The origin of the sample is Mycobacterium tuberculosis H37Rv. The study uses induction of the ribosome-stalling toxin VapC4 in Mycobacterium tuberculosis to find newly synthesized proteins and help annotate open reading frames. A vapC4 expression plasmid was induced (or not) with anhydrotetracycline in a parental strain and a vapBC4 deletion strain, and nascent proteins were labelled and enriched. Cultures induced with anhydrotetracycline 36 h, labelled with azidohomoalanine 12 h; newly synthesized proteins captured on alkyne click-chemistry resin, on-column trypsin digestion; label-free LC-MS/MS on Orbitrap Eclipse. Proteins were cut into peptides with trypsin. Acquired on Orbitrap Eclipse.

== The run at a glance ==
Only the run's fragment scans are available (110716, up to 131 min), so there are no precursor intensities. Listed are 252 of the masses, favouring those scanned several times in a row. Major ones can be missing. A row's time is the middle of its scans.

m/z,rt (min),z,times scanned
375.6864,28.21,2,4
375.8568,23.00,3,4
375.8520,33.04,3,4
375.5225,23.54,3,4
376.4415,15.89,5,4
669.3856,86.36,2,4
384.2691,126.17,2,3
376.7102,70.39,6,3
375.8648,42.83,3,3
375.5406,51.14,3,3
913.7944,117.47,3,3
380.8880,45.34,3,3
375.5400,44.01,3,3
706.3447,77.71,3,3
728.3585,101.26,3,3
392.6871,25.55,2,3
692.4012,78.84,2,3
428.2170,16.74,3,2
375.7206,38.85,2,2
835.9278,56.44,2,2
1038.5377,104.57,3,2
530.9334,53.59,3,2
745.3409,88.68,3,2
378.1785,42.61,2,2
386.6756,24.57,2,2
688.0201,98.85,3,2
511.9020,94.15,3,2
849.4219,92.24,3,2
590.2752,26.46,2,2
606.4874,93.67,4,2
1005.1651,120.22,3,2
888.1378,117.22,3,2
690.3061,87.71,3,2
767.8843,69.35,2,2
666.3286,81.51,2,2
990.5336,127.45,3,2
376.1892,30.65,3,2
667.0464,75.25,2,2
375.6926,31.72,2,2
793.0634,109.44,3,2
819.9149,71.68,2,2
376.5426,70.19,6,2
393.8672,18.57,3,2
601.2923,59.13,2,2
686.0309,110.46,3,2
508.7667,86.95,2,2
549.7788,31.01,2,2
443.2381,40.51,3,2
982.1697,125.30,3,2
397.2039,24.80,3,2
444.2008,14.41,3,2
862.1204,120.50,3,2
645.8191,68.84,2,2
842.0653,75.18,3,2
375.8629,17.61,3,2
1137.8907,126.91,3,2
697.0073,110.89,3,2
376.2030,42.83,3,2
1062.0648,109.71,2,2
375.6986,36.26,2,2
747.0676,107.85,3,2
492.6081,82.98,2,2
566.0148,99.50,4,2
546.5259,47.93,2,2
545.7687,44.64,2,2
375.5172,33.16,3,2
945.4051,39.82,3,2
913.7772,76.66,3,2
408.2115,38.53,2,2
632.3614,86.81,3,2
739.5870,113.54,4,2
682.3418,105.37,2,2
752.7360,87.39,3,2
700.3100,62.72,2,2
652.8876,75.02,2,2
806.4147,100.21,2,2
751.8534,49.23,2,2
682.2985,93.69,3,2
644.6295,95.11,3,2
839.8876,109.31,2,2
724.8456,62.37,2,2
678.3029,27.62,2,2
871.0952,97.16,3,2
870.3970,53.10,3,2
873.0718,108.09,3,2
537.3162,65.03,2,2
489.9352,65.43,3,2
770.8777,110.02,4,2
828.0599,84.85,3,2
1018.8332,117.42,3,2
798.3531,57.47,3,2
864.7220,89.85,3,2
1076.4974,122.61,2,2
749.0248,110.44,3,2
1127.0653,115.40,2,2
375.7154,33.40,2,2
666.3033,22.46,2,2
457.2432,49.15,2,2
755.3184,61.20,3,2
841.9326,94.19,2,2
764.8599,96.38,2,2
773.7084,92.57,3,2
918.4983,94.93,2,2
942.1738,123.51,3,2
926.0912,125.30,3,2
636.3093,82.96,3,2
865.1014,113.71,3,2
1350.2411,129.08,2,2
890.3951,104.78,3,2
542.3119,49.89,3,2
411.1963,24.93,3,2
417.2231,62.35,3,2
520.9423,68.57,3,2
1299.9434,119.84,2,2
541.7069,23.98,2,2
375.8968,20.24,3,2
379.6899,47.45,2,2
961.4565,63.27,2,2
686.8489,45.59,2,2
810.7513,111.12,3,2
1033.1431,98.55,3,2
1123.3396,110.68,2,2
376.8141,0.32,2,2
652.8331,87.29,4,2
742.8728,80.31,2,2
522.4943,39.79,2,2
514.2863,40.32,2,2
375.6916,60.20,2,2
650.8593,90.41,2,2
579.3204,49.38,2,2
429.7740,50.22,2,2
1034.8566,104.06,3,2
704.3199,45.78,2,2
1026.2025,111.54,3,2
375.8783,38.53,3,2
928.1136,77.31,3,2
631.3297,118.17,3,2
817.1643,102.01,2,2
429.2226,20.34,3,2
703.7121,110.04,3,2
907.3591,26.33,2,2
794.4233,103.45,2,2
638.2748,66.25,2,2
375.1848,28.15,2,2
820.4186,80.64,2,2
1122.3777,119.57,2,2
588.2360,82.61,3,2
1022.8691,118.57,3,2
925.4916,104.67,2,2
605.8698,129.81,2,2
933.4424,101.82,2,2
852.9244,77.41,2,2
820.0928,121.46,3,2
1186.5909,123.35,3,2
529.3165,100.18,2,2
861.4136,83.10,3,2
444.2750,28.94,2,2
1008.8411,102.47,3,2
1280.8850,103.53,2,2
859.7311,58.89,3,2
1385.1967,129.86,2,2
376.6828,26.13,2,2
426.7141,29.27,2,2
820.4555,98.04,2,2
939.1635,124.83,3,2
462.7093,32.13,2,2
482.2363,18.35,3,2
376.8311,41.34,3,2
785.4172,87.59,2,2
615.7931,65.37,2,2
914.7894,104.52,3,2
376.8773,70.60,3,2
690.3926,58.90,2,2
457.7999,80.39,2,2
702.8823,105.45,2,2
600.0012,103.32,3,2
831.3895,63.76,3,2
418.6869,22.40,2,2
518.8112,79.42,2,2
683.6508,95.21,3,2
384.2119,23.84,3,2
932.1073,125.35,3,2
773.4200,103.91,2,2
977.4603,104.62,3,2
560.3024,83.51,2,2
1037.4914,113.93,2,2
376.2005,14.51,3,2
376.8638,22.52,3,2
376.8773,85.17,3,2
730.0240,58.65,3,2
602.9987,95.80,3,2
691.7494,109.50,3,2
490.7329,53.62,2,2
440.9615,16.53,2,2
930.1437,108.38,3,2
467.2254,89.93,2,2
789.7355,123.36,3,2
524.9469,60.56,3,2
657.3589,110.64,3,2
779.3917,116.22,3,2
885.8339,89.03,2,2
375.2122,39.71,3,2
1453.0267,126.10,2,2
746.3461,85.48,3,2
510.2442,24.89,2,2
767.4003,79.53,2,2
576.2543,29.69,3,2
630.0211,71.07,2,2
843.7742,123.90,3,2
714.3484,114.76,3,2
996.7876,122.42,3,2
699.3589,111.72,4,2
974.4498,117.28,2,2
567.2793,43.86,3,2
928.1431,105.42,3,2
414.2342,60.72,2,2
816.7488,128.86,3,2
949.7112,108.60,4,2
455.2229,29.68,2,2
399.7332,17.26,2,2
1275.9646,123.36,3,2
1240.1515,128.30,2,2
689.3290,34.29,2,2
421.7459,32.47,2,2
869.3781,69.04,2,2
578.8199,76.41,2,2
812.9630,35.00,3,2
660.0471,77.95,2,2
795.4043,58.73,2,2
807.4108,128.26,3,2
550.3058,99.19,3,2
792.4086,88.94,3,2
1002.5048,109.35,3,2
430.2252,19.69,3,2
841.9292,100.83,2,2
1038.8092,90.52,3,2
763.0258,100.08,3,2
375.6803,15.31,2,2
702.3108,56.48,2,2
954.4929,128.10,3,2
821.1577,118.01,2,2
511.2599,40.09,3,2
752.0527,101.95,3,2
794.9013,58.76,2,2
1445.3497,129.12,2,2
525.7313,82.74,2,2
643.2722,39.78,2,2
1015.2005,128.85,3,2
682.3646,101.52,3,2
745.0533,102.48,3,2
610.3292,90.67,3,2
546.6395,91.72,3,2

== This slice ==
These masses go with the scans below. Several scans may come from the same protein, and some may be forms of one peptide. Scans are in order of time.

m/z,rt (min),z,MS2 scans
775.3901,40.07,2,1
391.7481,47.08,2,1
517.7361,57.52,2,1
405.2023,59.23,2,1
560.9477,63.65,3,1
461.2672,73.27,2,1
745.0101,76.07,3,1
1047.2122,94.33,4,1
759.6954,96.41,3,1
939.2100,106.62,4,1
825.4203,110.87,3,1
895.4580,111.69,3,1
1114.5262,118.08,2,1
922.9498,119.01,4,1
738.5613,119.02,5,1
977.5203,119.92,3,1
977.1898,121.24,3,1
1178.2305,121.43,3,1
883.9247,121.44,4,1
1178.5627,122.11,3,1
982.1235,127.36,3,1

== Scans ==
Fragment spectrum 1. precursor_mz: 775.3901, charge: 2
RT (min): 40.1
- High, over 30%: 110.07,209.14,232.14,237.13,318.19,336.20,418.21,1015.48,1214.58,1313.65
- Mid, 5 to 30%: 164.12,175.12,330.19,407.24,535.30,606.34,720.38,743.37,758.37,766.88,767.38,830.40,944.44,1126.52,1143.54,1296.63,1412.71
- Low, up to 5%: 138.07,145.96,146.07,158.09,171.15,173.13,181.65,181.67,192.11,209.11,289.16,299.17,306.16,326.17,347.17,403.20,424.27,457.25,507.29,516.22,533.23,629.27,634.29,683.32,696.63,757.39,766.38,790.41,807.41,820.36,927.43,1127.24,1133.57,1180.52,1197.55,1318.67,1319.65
Annotated peaks: 110.07 imm. H, 158.09 y1-NH3, 175.12 y1, 209.14 a2, 232.14 y2, 237.13 b2, 299.17 int. VAQ, 318.19 b3-H2O, 326.17 int. PID, 336.20 b3, 347.17 y3, 407.24 b4, 418.21 y4, 533.23 y5, 535.30 b5, 606.34 b6, 720.38 b7, 743.37 y7, 766.38 precursor-H2O++, 766.88 precursor-NH3++, 767.38 precursor-NH3++ M+1, 807.41 b8, 830.40 y8, 944.44 y9, 1015.48 y10, 1126.52 y11-NH3, 1143.54 y11, 1197.55 y12-NH3, 1214.58 y12, 1296.63 y13-NH3, 1313.65 y13, 1412.71 y14
Top candidate: HVVAQANSPIDADGR
Probability correct: 99%
Source protein: DNA-directed RNA polymerase subunit beta (rpoB, P9WGY9)

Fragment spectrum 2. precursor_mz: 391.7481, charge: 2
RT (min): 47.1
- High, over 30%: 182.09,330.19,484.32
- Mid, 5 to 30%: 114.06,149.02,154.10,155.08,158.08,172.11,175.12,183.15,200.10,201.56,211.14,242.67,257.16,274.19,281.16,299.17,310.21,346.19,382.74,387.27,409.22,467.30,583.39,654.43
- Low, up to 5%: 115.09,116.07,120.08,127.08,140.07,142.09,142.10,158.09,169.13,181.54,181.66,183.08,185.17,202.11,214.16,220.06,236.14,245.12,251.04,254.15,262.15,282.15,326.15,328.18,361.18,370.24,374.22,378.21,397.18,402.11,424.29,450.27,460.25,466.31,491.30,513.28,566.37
Annotated peaks: 158.09 y1-NH3, 172.11 a2, 175.12 y1, 182.09 b2-H2O, 183.08 b2-NH3, 183.15 int. PL-CO, 200.10 b2, 211.14 int. PL, 242.67 y4++, 257.16 y2-NH3, 274.19 y2, 281.16 b3-H2O, 282.15 b3-NH3, 299.17 b3, 310.21 int. VPL, 370.24 y3-NH3, 378.21 b4-H2O, 382.74 precursor-H2O++, 387.27 y3, 466.31 y4-H2O, 467.30 y4-NH3, 484.32 y4, 491.30 b5-H2O, 566.37 y5-NH3, 583.39 y5, 654.43 y6
Top candidate: QAVPLVR
Probability correct: 99%
Source protein: DNA-directed RNA polymerase subunit beta (rpoB, P9WGY9)

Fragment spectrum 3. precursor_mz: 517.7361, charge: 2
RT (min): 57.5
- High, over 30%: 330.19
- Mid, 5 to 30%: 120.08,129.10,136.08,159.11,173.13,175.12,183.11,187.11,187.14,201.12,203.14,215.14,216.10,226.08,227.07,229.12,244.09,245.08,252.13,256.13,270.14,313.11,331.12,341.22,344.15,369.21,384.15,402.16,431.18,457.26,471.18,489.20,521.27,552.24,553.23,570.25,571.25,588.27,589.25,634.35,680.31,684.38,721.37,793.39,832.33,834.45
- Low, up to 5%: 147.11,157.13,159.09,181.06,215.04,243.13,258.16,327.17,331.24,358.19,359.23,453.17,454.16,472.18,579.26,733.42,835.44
Annotated peaks: 203.14 y2, 216.10 a2, 226.08 b2-H2O, 227.07 b2-NH3, 244.09 b2, 313.11 b3-H2O, 331.12 b3, 344.15 int. VED, 384.15 b4-H2O, 402.16 b4, 431.18 int. SVED, 471.18 b5-H2O, 489.20 b5, 570.25 b6-H2O, 588.27 b6, 832.33 b8
Top candidate: NESASVEDLA
Probability correct: 99%
Source protein: DNA-directed RNA polymerase subunit beta (rpoB, P9WGY9)

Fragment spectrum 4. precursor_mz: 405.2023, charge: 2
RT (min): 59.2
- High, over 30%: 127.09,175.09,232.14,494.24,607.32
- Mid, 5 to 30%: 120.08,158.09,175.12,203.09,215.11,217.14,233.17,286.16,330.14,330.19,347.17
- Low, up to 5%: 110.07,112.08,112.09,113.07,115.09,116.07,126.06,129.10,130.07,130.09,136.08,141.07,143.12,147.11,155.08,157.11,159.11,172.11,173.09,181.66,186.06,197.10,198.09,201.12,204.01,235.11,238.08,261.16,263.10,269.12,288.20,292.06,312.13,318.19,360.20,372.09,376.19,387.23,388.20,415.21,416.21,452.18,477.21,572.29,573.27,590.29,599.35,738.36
Annotated peaks: 112.09 imm. R-NH3, 120.08 imm. F, 157.11 y1-H2O, 158.09 y1-NH3, 175.09 a2, 175.12 y1, 203.09 b2, 215.11 y2-NH3, 232.14 y2, 233.17 int. LF-CO, 235.11 int. FD-CO, 261.16 int. LF, 263.10 int. FD, 330.14 y3-NH3, 347.17 y3, 376.19 int. LFD, 477.21 y4-NH3, 494.24 y4, 590.29 y5-NH3, 607.32 y5, 738.36 y6
Top candidate: AMLFDGR
Probability correct: 99%
Source protein: DNA-directed RNA polymerase subunit beta (rpoB, P9WGY9)

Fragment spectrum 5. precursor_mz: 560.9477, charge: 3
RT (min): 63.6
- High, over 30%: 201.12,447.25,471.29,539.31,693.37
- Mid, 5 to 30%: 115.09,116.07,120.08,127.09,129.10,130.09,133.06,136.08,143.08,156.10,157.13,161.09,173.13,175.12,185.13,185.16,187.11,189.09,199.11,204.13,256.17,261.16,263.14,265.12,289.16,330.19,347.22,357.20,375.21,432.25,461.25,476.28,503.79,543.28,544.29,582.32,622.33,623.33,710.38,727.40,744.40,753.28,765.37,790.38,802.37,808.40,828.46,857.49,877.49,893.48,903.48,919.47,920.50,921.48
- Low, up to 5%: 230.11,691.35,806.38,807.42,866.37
Annotated peaks: 129.10 y1-H2O, 130.09 y1-NH3, 136.08 imm. Y, 161.09 a2, 187.11 y2-NH3, 189.09 b2, 204.13 y2, 261.16 y3, 471.29 y5, 582.32 y6-NH3, 710.38 y7-NH3, 727.40 y7, 828.46 y8
Top candidate: STGPYSM[Oxidation]ITQQPLGGK
Probability correct: 90%
Source protein: DNA-directed RNA polymerase subunit beta (rpoB, P9WGY9)

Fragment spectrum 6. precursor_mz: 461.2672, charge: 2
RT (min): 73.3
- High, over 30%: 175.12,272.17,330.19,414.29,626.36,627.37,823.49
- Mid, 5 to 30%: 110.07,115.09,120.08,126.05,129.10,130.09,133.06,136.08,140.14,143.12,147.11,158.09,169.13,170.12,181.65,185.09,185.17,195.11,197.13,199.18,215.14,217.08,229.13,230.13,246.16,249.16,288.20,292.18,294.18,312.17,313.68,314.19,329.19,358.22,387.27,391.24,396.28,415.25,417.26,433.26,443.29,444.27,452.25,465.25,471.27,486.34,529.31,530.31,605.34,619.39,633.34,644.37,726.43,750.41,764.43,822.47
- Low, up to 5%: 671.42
Annotated peaks: 136.08 imm. Y, 158.09 y1-NH3, 175.12 y1, 229.13 y2-NH3, 246.16 y2, 249.16 a2, 314.19 y6-H2O++, 329.19 int. RTA, 415.25 b3-H2O, 433.26 b3, 452.25 precursor-H2O++, 471.27 y5-H2O, 605.34 b5, 627.37 y6-H2O
Top candidate: YLRTAAAR
Probability correct: 95%
Source protein: Transglycosylase (Rv3896c, O05448)

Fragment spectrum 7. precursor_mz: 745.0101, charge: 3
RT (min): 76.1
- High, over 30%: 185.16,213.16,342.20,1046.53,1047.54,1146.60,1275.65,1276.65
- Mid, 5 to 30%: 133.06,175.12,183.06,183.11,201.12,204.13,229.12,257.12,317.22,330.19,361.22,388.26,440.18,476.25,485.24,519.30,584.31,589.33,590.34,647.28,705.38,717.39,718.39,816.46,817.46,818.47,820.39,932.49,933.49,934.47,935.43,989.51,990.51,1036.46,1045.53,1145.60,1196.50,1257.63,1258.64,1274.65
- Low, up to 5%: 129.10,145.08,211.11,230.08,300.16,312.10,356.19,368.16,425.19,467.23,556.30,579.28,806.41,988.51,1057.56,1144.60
Annotated peaks: 129.10 y1-H2O, 201.12 a2, 204.13 y2, 211.11 b2-H2O, 229.12 b2, 300.16 b3, 317.22 y3, 388.26 y4, 467.23 b5-H2O, 485.24 b5, 519.30 y5, 584.31 b6, 647.28 y12++, 820.39 y8, 935.43 y9, 1036.46 y10, 1196.50 y11
Top candidate: VEAGQVIADGPC[Carbamidomethyl]TDDGEMALGK
Probability correct: 99%
Source protein: DNA-directed RNA polymerase subunit beta (rpoB, P9WGY9)

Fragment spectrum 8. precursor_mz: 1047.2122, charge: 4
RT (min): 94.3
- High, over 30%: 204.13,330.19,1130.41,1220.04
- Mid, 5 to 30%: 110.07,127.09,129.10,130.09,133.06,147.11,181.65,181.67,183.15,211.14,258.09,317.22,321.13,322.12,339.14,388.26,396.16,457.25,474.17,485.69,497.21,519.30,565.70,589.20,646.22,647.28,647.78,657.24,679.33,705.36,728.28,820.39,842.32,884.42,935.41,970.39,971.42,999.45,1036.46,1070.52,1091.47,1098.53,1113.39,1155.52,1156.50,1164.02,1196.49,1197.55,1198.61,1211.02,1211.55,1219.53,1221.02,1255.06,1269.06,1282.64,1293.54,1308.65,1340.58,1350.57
Compared with scan 7, the neutral mass is about 1952.81 Da heavier. Shared peaks include scan 7's y3, y4, y5, y8, y9, y10, y11 and y12++.
Annotated peaks: 110.07 imm. H, 129.10 y1-H2O, 130.09 y1-NH3, 147.11 y1, 183.15 int. PI-CO, 204.13 y2, 211.14 int. PI, 258.09 int. C[Carbamidomethyl]P, 317.22 y3, 321.13 b3-H2O, 322.12 b3-NH3, 339.14 b3, 388.26 y4, 396.16 b4, 485.69 b9++, 497.21 b5, 519.30 y5, 565.70 b10++, 589.20 int. PC[Carbamidomethyl]TDD, 646.22 int. PC[Carbamidomethyl]TDDG, 647.28 y12++, 647.78 y12++ M+1, 657.24 b6, 705.36 y7, 728.28 b7, 820.39 y8, 842.32 b8, 935.41 y9, 970.39 b9, 1036.46 y10, 1091.47 b20++, 1113.39 b10-NH3, 1130.41 b10, 1196.49 y11, 1211.02 b23-NH3++, 1219.53 b23++, 1220.04 b23++ M+1, 1269.06 b24++, 1293.54 y12, 1350.57 y13
Top candidate: SNHGTC[Carbamidomethyl]ANQC[Carbamidomethyl]PIVDAGDRVEAGQVIADGPC[Carbamidomethyl]TDDGEMALGK
Probability correct: 99%
Source protein: DNA-directed RNA polymerase subunit beta (rpoB, P9WGY9)

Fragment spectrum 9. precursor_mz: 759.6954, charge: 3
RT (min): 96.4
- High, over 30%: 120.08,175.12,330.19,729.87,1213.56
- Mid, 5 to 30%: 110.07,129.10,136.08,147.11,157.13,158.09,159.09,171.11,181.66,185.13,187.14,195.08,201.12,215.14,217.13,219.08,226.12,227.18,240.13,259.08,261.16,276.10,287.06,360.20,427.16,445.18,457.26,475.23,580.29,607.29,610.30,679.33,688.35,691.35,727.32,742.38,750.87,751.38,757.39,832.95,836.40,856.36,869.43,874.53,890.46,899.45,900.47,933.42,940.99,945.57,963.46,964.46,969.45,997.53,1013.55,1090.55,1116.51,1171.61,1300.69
Annotated peaks: 110.07 imm. H, 120.08 imm. F, 158.09 y1-NH3, 175.12 y1, 259.08 b2-NH3, 276.10 b2, 360.20 y3, 445.18 b4-NH3, 475.23 y4, 607.29 y10++, 727.32 y6, 856.36 y7, 933.42 b9-H2O, 969.45 y8, 1116.51 y9, 1213.56 y10
Top candidate: QM[Oxidation]VSVATAM[Oxidation]IPFLEHDDANR
Probability correct: 90%
Source protein: DNA-directed RNA polymerase subunit beta (rpoB, P9WGY9)

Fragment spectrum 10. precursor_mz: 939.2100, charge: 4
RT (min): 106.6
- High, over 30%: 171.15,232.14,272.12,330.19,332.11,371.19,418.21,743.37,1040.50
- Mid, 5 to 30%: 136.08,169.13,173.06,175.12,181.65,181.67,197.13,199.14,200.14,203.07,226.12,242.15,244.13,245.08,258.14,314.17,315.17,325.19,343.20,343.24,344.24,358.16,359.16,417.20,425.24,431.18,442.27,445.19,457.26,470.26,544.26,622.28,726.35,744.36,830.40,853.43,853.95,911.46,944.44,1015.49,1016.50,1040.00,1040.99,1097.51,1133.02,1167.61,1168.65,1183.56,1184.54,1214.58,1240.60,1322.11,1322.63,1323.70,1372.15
Against scan 1, this peptide measures about 2204.05 Da heavier. Shared peaks include scan 1's y1, y2, y4, y7, y8, y9, y10 and y12.
Annotated peaks: 136.08 imm. Y, 171.15 a2, 173.06 int. DG, 175.12 y1, 199.14 b2, 203.07 int. SD, 232.14 y2, 245.08 int. DE, 272.12 int. VDG, 314.17 b3, 332.11 int. SDE, 343.20 a4, 358.16 int. DEI, 371.19 b4, 418.21 y4, 431.18 int. VSDE, 442.27 a5, 445.19 int. SDEI, 470.26 b5, 726.35 y7-NH3, 743.37 y7, 830.40 y8, 853.43 y16++, 944.44 y9, 1015.49 y10, 1040.00 y19++, 1040.50 y19++ M+1, 1097.51 y20++, 1133.02 y21++, 1183.56 y22++, 1214.58 y12
Top candidate: VVDGVVSDEIVYLTADEEDRHVVAQANSPIDADGR
Probability correct: 99%
Source protein: DNA-directed RNA polymerase subunit beta (rpoB, P9WGY9)

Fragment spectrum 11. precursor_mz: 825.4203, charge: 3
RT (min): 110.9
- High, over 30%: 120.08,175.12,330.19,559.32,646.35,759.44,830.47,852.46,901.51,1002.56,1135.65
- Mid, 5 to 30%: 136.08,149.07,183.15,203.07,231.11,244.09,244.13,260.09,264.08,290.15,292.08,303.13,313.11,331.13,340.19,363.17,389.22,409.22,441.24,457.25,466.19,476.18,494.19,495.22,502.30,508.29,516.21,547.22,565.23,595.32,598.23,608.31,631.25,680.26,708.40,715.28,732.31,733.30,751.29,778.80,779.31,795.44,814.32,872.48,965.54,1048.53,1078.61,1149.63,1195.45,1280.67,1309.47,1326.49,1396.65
Annotated peaks: 136.08 imm. Y, 175.12 y1, 264.08 a2, 292.08 b2, 340.19 int. PIE, 389.22 y7-H2O++, 409.22 y3, 441.24 int. PIET, 508.29 y4, 559.32 y11-H2O++, 595.32 y5, 608.31 int. PEGPNI, 708.40 y6, 732.31 b6, 795.44 y7, 852.46 y8, 965.54 y9, 1135.65 y11
Top candidate: MC[Carbamidomethyl]PIETPEGPNIGLIGSLSVYAR
Probability correct: 50%
Other possibilities: MC[Carbamidomethyl]PIETPEGPNIGLLGSLSVYAR (prob. 50%)
Leucine and isoleucine cannot be told apart here.
Source protein: DNA-directed RNA polymerase subunit beta (rpoB, P9WGY9)
Likely co-fragmented peptide: SDGAYADASNQDMFTAALSGLVDR (3+, m/z 825.71): 203.07 b2, 260.09 b3, 290.15 y2, 331.13 b4, 494.19 b5, 502.30 y4, 565.23 b6, 646.35 y6, 680.26 b7, 751.29 b8, 759.44 y7, 830.47 y8, 901.51 y9, 1002.56 y10, 1149.63 y11, 1195.45 b12, 1280.67 y12, 1326.49 b13

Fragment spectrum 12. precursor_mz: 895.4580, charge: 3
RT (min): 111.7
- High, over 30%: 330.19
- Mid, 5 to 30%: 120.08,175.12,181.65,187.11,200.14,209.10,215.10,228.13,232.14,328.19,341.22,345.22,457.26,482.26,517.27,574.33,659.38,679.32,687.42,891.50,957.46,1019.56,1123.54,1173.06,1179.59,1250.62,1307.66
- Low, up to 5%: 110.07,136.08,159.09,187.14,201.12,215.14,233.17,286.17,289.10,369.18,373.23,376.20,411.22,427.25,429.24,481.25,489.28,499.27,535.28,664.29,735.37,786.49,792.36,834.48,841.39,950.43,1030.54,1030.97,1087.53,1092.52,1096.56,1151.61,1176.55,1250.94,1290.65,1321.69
Annotated peaks: 110.07 imm. H, 136.08 imm. Y, 159.09 imm. W, 175.12 y1, 200.14 a2, 228.13 b2, 341.22 b3, 376.20 y3, 489.28 y4, 786.49 y7, 957.46 y16++, 1030.54 y9, 1030.97 y17++, 1087.53 y18++, 1290.65 y11-NH3, 1307.66 y11
Top candidate: NLLVAIM[Oxidation]PWEGHNYEDAIILSNR
Probability correct: 99%
Source protein: DNA-directed RNA polymerase subunit beta (rpoB, P9WGY9)
Likely co-fragmented peptide: DVLTASDFWGGAGSAAC[Carbamidomethyl]QGFITQLGR (3+, m/z 895.76): 215.10 b2, 232.14 y2, 328.19 b3, 345.22 y3, 429.24 b4, 574.33 y5, 687.42 y6, 834.48 y7, 891.50 y8, 1019.56 y9, 1179.59 y10

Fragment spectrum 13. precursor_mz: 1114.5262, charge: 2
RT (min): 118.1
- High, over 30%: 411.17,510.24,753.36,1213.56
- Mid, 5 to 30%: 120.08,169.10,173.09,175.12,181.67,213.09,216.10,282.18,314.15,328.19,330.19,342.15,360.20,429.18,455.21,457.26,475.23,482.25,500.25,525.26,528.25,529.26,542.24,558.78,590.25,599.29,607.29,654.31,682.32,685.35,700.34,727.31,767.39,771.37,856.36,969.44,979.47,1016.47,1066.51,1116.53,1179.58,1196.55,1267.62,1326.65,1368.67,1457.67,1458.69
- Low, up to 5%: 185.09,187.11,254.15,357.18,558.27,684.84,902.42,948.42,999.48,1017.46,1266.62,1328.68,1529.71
Compared with scan 9, this peptide measures about 49.03 Da lighter. Recurring here: that scan's y1, y3, y4, y6, y7, y8, y10 and y10++.
Annotated peaks: 120.08 imm. F, 169.10 int. VS-H2O, 173.09 int. AT, 175.12 y1, 187.11 int. VS, 314.15 a3, 342.15 b3, 360.20 y3, 411.17 b4-H2O, 429.18 b4, 475.23 y4, 500.25 a5, 510.24 b5-H2O, 528.25 b5, 590.25 y5, 599.29 b6, 607.29 y10++, 682.32 b7-H2O, 700.34 b7, 727.31 y6, 753.36 b8-H2O, 771.37 b8, 856.36 y7, 902.42 b9, 969.44 y8, 1213.56 y10, 1326.65 y11, 1457.67 y12, 1458.69 y12 M+1
Top candidate: [Gln->pyro-Glu]-QMVSVATAMIPFLEHDDANR
Probability correct: 99%
Source protein: DNA-directed RNA polymerase subunit beta (rpoB, P9WGY9)

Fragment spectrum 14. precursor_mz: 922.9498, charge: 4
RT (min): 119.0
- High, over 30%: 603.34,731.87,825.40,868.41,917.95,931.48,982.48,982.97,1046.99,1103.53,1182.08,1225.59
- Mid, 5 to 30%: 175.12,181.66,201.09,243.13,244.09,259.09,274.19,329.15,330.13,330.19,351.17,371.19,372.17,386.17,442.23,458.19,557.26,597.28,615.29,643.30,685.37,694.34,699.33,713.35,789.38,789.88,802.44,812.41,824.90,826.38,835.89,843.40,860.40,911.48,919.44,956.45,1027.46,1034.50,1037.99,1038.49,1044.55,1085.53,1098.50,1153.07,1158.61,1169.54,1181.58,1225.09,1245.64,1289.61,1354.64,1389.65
Annotated peaks: 175.12 y1, 201.09 int. AE, 243.13 int. IE, 244.09 int. DAG, 259.09 int. EE, 330.13 int. AEE, 351.17 y6-NH3++, 371.19 b4, 372.17 int. IEE, 442.23 b5, 603.34 y5, 713.35 b8, 731.87 y12++, 789.38 y13++, 789.88 y13++ M+1, 812.41 b9, 824.90 y14++, 868.41 y15++, 911.48 b10, 917.95 y16++, 982.48 y17++, 982.97 y17++ M+1, 1037.99 y18-H2O++, 1038.49 y18-NH3++, 1046.99 y18++, 1085.53 y9, 1103.53 y19++, 1153.07 y20++, 1169.54 y10-NH3, 1181.58 y21++, 1182.08 y21++ M+1, 1225.09 y22++, 1225.59 y22++ M+1, 1289.61 y23++, 1389.65 y25++
Top candidate: AAIDAGDVVVAEESGVIEEVSADYITVMHDNGTRR
Probability correct: 99%
Source protein: DNA-directed RNA polymerase subunit beta (rpoB, P9WGY9)
Likely co-fragmented peptide: WANATADLLEAEADQAAAMMTLEM[Oxidation]GK (3+, m/z 923.42): 694.34 y6, 843.40 b8, 1027.46 y9, 1098.50 y10

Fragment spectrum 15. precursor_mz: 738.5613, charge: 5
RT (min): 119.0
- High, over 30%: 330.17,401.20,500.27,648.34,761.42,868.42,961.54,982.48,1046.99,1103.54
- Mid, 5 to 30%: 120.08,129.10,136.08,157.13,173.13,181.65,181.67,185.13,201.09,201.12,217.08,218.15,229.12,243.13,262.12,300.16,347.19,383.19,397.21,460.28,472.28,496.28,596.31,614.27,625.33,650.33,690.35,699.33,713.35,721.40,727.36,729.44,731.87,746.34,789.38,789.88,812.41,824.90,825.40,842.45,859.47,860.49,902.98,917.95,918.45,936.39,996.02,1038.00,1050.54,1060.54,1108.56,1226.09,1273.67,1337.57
The same neutral mass as scan 14, at another charge and at about the same time. Recurring here: that scan's y12++, y13++, y14++, y15++, y16++, y17++, y18++ and y19++.
Annotated peaks: 136.08 imm. Y, 300.16 int. AID, 614.27 b7, 650.33 y11++, 713.35 b8, 731.87 y12++, 789.38 y13++, 789.88 y13++ M+1, 812.41 b9, 824.90 y14++, 825.40 y14++ M+1, 868.42 y15++, 917.95 y16++, 918.45 y16++ M+1, 982.48 y17++, 1038.00 y18-H2O++, 1046.99 y18++, 1103.54 y19++
Top candidate: AAIDAGDVVVAEESGVIEEVSADYITVMHDNGTRR
Probability correct: 90%
Source protein: DNA-directed RNA polymerase subunit beta (rpoB, P9WGY9)

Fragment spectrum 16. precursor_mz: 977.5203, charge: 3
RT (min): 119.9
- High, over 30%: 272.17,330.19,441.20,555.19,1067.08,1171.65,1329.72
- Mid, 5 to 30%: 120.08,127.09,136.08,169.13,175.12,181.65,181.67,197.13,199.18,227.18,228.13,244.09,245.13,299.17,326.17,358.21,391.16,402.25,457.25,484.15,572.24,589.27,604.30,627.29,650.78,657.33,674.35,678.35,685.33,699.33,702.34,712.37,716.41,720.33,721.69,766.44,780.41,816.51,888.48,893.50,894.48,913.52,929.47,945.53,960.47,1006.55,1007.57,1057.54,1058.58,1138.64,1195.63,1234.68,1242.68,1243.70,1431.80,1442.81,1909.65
Annotated peaks: 120.08 imm. F, 175.12 y1, 199.18 a2, 227.18 b2, 244.09 int. ADG, 272.17 y2, 326.17 int. PVE, 358.21 int. PFL, 441.20 int. PVED, 572.24 int. PVEDM, 716.41 y13++, 780.41 b7-H2O, 888.48 y17++, 894.48 y8, 1007.57 y9, 1058.58 y20-NH3++, 1067.08 y20++, 1431.80 y13
Top candidate: ILPVEDMPFLADGTPVDIILN[Deamidated]THGVPR
Probability correct: 65%
Other possibilities: something unlisted (prob. 35%)
Source protein: DNA-directed RNA polymerase subunit beta (rpoB, P9WGY9), if the peptide is right

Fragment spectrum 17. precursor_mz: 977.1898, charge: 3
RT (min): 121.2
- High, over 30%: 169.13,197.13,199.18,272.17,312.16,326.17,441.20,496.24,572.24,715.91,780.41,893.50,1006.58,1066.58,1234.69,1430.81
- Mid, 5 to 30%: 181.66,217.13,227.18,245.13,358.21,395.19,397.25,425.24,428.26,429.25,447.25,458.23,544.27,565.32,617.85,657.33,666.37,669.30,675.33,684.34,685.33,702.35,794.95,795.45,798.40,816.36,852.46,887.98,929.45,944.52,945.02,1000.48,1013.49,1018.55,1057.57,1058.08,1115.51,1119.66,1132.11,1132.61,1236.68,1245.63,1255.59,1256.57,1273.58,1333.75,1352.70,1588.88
Annotated peaks: 169.13 int. PV-CO, 197.13 int. PV, 199.18 a2, 217.13 int. PF-CO, 227.18 b2, 245.13 int. PF, 272.17 y2, 312.16 int. PVD, 326.17 int. PVE, 358.21 int. PFL, 425.24 int. PVDI, 428.26 y4, 429.25 int. PFLA, 441.20 int. PVED, 447.25 y8++, 565.32 y5, 572.24 int. PVEDM, 617.85 y11++, 666.37 y6, 669.30 int. PVEDMP, 715.91 y13++, 780.41 y7, 794.95 y15++, 795.45 y15++ M+1, 798.40 b7, 852.46 y16++, 887.98 y17++, 893.50 y8, 944.52 y18++, 945.02 y18++ M+1, 1006.58 y9, 1057.57 y20-H2O++, 1058.08 y20-NH3++, 1066.58 y20++, 1119.66 y10, 1132.11 y21++, 1132.61 y21++ M+1, 1234.69 y11, 1245.63 y23-NH3++, 1333.75 y12, 1430.81 y13, 1588.88 y15
Top candidate: ILPVEDMPFLADGTPVDIILNTHGVPR
Probability correct: 99%
Source protein: DNA-directed RNA polymerase subunit beta (rpoB, P9WGY9)

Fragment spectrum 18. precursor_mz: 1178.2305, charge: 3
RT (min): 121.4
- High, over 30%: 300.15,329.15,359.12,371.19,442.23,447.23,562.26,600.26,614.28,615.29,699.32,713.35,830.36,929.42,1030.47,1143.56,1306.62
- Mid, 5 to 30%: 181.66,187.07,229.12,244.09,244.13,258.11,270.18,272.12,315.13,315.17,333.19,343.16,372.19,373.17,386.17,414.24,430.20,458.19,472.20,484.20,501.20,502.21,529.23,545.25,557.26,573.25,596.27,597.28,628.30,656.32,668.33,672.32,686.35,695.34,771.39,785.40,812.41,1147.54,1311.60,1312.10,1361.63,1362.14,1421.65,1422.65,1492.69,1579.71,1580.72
Against scan 14, the neutral mass is about 156.10 Da lighter. The peaks in common include scan 14's b4, b5, b8 and b9. Shifted by that mass, divided by the ion's charge: scan 14's y5 to 447.23 (y4 here), y9 to 929.42 (y8 here), y25++ to 1311.60 (y24++ here).
Annotated peaks: 187.07 int. DA, 229.12 int. ID, 244.09 int. DAG, 244.13 int. SGV, 270.18 int. VVA, 272.12 int. GDV, 300.15 int. AID, 333.19 y3, 343.16 int. AGDV, 359.12 int. DAGD, 371.19 b4, 373.17 int. ESGV, 414.24 a5, 442.23 b5, 447.23 y4, 562.26 y5, 596.27 b7-H2O, 614.28 b7, 695.34 b8-H2O, 699.32 y6, 713.35 b8, 812.41 b9, 830.36 y7, 929.42 y8, 1030.47 y9, 1143.56 y10, 1306.62 y11, 1311.60 y24++, 1312.10 y24++ M+1, 1421.65 y12, 1422.65 y12 M+1, 1492.69 y13, 1579.71 y14, 1580.72 y14 M+1
Top candidate: AAIDAGDVVVAEESGVIEEVSADYITVMHDNGTR
Probability correct: 98%
Source protein: DNA-directed RNA polymerase subunit beta (rpoB, P9WGY9)

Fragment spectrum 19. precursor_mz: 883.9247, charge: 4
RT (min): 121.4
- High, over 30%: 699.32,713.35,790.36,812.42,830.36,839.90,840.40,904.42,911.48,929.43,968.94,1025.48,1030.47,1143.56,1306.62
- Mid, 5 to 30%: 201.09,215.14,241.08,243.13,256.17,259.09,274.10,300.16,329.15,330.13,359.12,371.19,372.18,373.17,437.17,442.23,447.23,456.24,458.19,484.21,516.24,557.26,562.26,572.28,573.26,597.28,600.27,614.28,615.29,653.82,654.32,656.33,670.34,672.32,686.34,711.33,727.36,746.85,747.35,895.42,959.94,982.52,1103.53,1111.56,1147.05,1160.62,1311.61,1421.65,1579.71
The same neutral mass as scan 18, in a different charge state and at about the same time. Recurring here: scan 18's y7, y8, y9, y10, y11, y12, y14 and y24++.
Annotated peaks: 201.09 int. AE, 215.14 int. IT, 241.08 int. EE-H2O, 243.13 int. IE, 256.17 b3, 259.09 int. EE, 274.10 int. ESG, 300.16 int. AID, 330.13 int. AEE, 359.12 int. DAGD, 371.19 b4, 372.18 int. IEE, 373.17 int. ESGV, 437.17 int. SADY, 442.23 b5, 447.23 y4, 562.26 y5, 572.28 y10++, 614.28 b7, 653.82 y11++, 654.32 y11++ M+1, 699.32 y6, 711.33 y12++, 713.35 b8, 746.85 y13++, 747.35 y13++ M+1, 790.36 y14++, 812.42 b9, 830.36 y7, 839.90 y15++, 840.40 y15++ M+1, 895.42 y16-H2O++, 904.42 y16++, 911.48 b10, 929.43 y8, 959.94 y17-H2O++, 968.94 y17++, 982.52 b11, 1025.48 y18++, 1030.47 y9, 1103.53 y20++, 1111.56 b12, 1143.56 y10, 1147.05 y21++, 1306.62 y11, 1311.61 y24++, 1421.65 y12, 1579.71 y14
Top candidate: AAIDAGDVVVAEESGVIEEVSADYITVMHDNGTR
Probability correct: 99%
Source protein: DNA-directed RNA polymerase subunit beta (rpoB, P9WGY9)

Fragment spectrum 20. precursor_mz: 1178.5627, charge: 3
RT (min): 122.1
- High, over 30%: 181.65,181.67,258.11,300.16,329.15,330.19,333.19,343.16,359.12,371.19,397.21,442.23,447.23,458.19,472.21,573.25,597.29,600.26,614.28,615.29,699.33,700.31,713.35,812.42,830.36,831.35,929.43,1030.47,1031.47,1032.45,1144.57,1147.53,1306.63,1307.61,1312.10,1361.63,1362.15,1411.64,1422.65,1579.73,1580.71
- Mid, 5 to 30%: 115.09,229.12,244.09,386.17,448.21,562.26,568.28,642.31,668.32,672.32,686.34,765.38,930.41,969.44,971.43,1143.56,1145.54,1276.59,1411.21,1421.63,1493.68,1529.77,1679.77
Annotated peaks: nothing assigned
Top candidate: unidentified

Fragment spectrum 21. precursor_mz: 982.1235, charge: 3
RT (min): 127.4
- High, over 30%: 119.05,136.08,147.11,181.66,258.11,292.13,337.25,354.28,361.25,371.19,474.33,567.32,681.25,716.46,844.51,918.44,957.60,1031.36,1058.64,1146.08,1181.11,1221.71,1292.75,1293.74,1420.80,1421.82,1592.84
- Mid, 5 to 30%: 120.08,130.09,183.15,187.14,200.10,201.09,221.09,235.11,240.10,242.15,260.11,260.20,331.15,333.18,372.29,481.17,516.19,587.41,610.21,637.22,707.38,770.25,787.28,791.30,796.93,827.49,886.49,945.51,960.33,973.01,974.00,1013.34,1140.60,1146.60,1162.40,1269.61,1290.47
Annotated peaks: 120.08 imm. F, 130.09 y1-NH3, 136.08 imm. Y, 147.11 y1, 200.10 int. QA, 221.09 int. YG, 235.11 int. AY, 240.10 int. QE-H2O, 242.15 int. LQ, 258.11 int. QE, 260.11 int. MQ, 260.20 y2, 292.13 int. AYG, 331.15 int. AMQ, 361.25 y3, 371.19 int. LQE, 474.33 y4, 481.17 b4, 587.41 y5, 610.21 b5, 716.46 y6, 770.25 b6, 827.49 y7-NH3, 844.51 y7, 957.60 y8, 960.33 b7, 1013.34 b8-H2O, 1031.36 b8, 1058.64 y9, 1162.40 b9, 1221.71 y10, 1290.47 b10, 1292.75 y11, 1420.80 y13
Top candidate: FGEM[Oxidation]EC[Carbamidomethyl]W[Trp->Kynurenin]AMQAYGAAYTLQELLTIK
Probability correct: 90%
Source protein: DNA-directed RNA polymerase subunit beta (rpoB, P9WGY9)

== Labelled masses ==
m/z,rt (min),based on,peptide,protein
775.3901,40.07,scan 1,HVVAQANSPIDADGR,rpoB
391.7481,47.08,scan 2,QAVPLVR,rpoB
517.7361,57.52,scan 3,NESASVEDLA,rpoB
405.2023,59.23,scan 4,AMLFDGR,rpoB
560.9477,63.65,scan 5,STGPYSM[Oxidation]ITQQPLGGK,rpoB
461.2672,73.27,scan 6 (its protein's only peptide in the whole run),YLRTAAAR,Transglycosylase (O05448) (rests on one peptide)
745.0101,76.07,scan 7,VEAGQVIADGPC[Carbamidomethyl]TDDGEMALGK,rpoB
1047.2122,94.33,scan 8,SNHGTC[Carbamidomethyl]ANQC[Carbamidomethyl]PIVDAGDRVEAGQVIADGPC[Carbamidomethyl]TDDGEMALGK,rpoB
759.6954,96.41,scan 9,QM[Oxidation]VSVATAM[Oxidation]IPFLEHDDANR,rpoB
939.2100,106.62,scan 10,VVDGVVSDEIVYLTADEEDRHVVAQANSPIDADGR,rpoB
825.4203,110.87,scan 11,MC[Carbamidomethyl]PIETPEGPNIGLIGSLSVYAR (I or L uncertain),rpoB
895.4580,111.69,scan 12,NLLVAIM[Oxidation]PWEGHNYEDAIILSNR,rpoB
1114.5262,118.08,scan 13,[Gln->pyro-Glu]-QMVSVATAMIPFLEHDDANR,rpoB
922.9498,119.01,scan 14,AAIDAGDVVVAEESGVIEEVSADYITVMHDNGTRR,rpoB
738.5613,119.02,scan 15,AAIDAGDVVVAEESGVIEEVSADYITVMHDNGTRR,rpoB
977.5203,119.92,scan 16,ILPVEDMPFLADGTPVDIILN[Deamidated]THGVPR (uncertain),"rpoB, if the peptide is right"
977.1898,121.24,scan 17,ILPVEDMPFLADGTPVDIILNTHGVPR,rpoB
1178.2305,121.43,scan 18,AAIDAGDVVVAEESGVIEEVSADYITVMHDNGTR,rpoB
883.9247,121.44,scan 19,AAIDAGDVVVAEESGVIEEVSADYITVMHDNGTR,rpoB
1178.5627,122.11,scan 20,unknown,-
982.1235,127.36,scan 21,FGEM[Oxidation]EC[Carbamidomethyl]W[Trp->Kynurenin]AMQAYGAAYTLQELLTIK,rpoB

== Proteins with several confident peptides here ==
- Scans 1, 2, 3, 4, 5, 7, 8, 9, 10, 11, 12, 13, 14, 15, 17, 18, 19 and 21: 15 peptides of DNA-directed RNA polymerase subunit beta (rpoB, P9WGY9). These scans cover residues 483-505, 519-553, 585-604, 614-620, 634-668, 678-740, 898-924, 1008-1014, 1045-1060, 1068-1092 and 1169-1178 of its 1178 residues. Scan 16 may belong here too.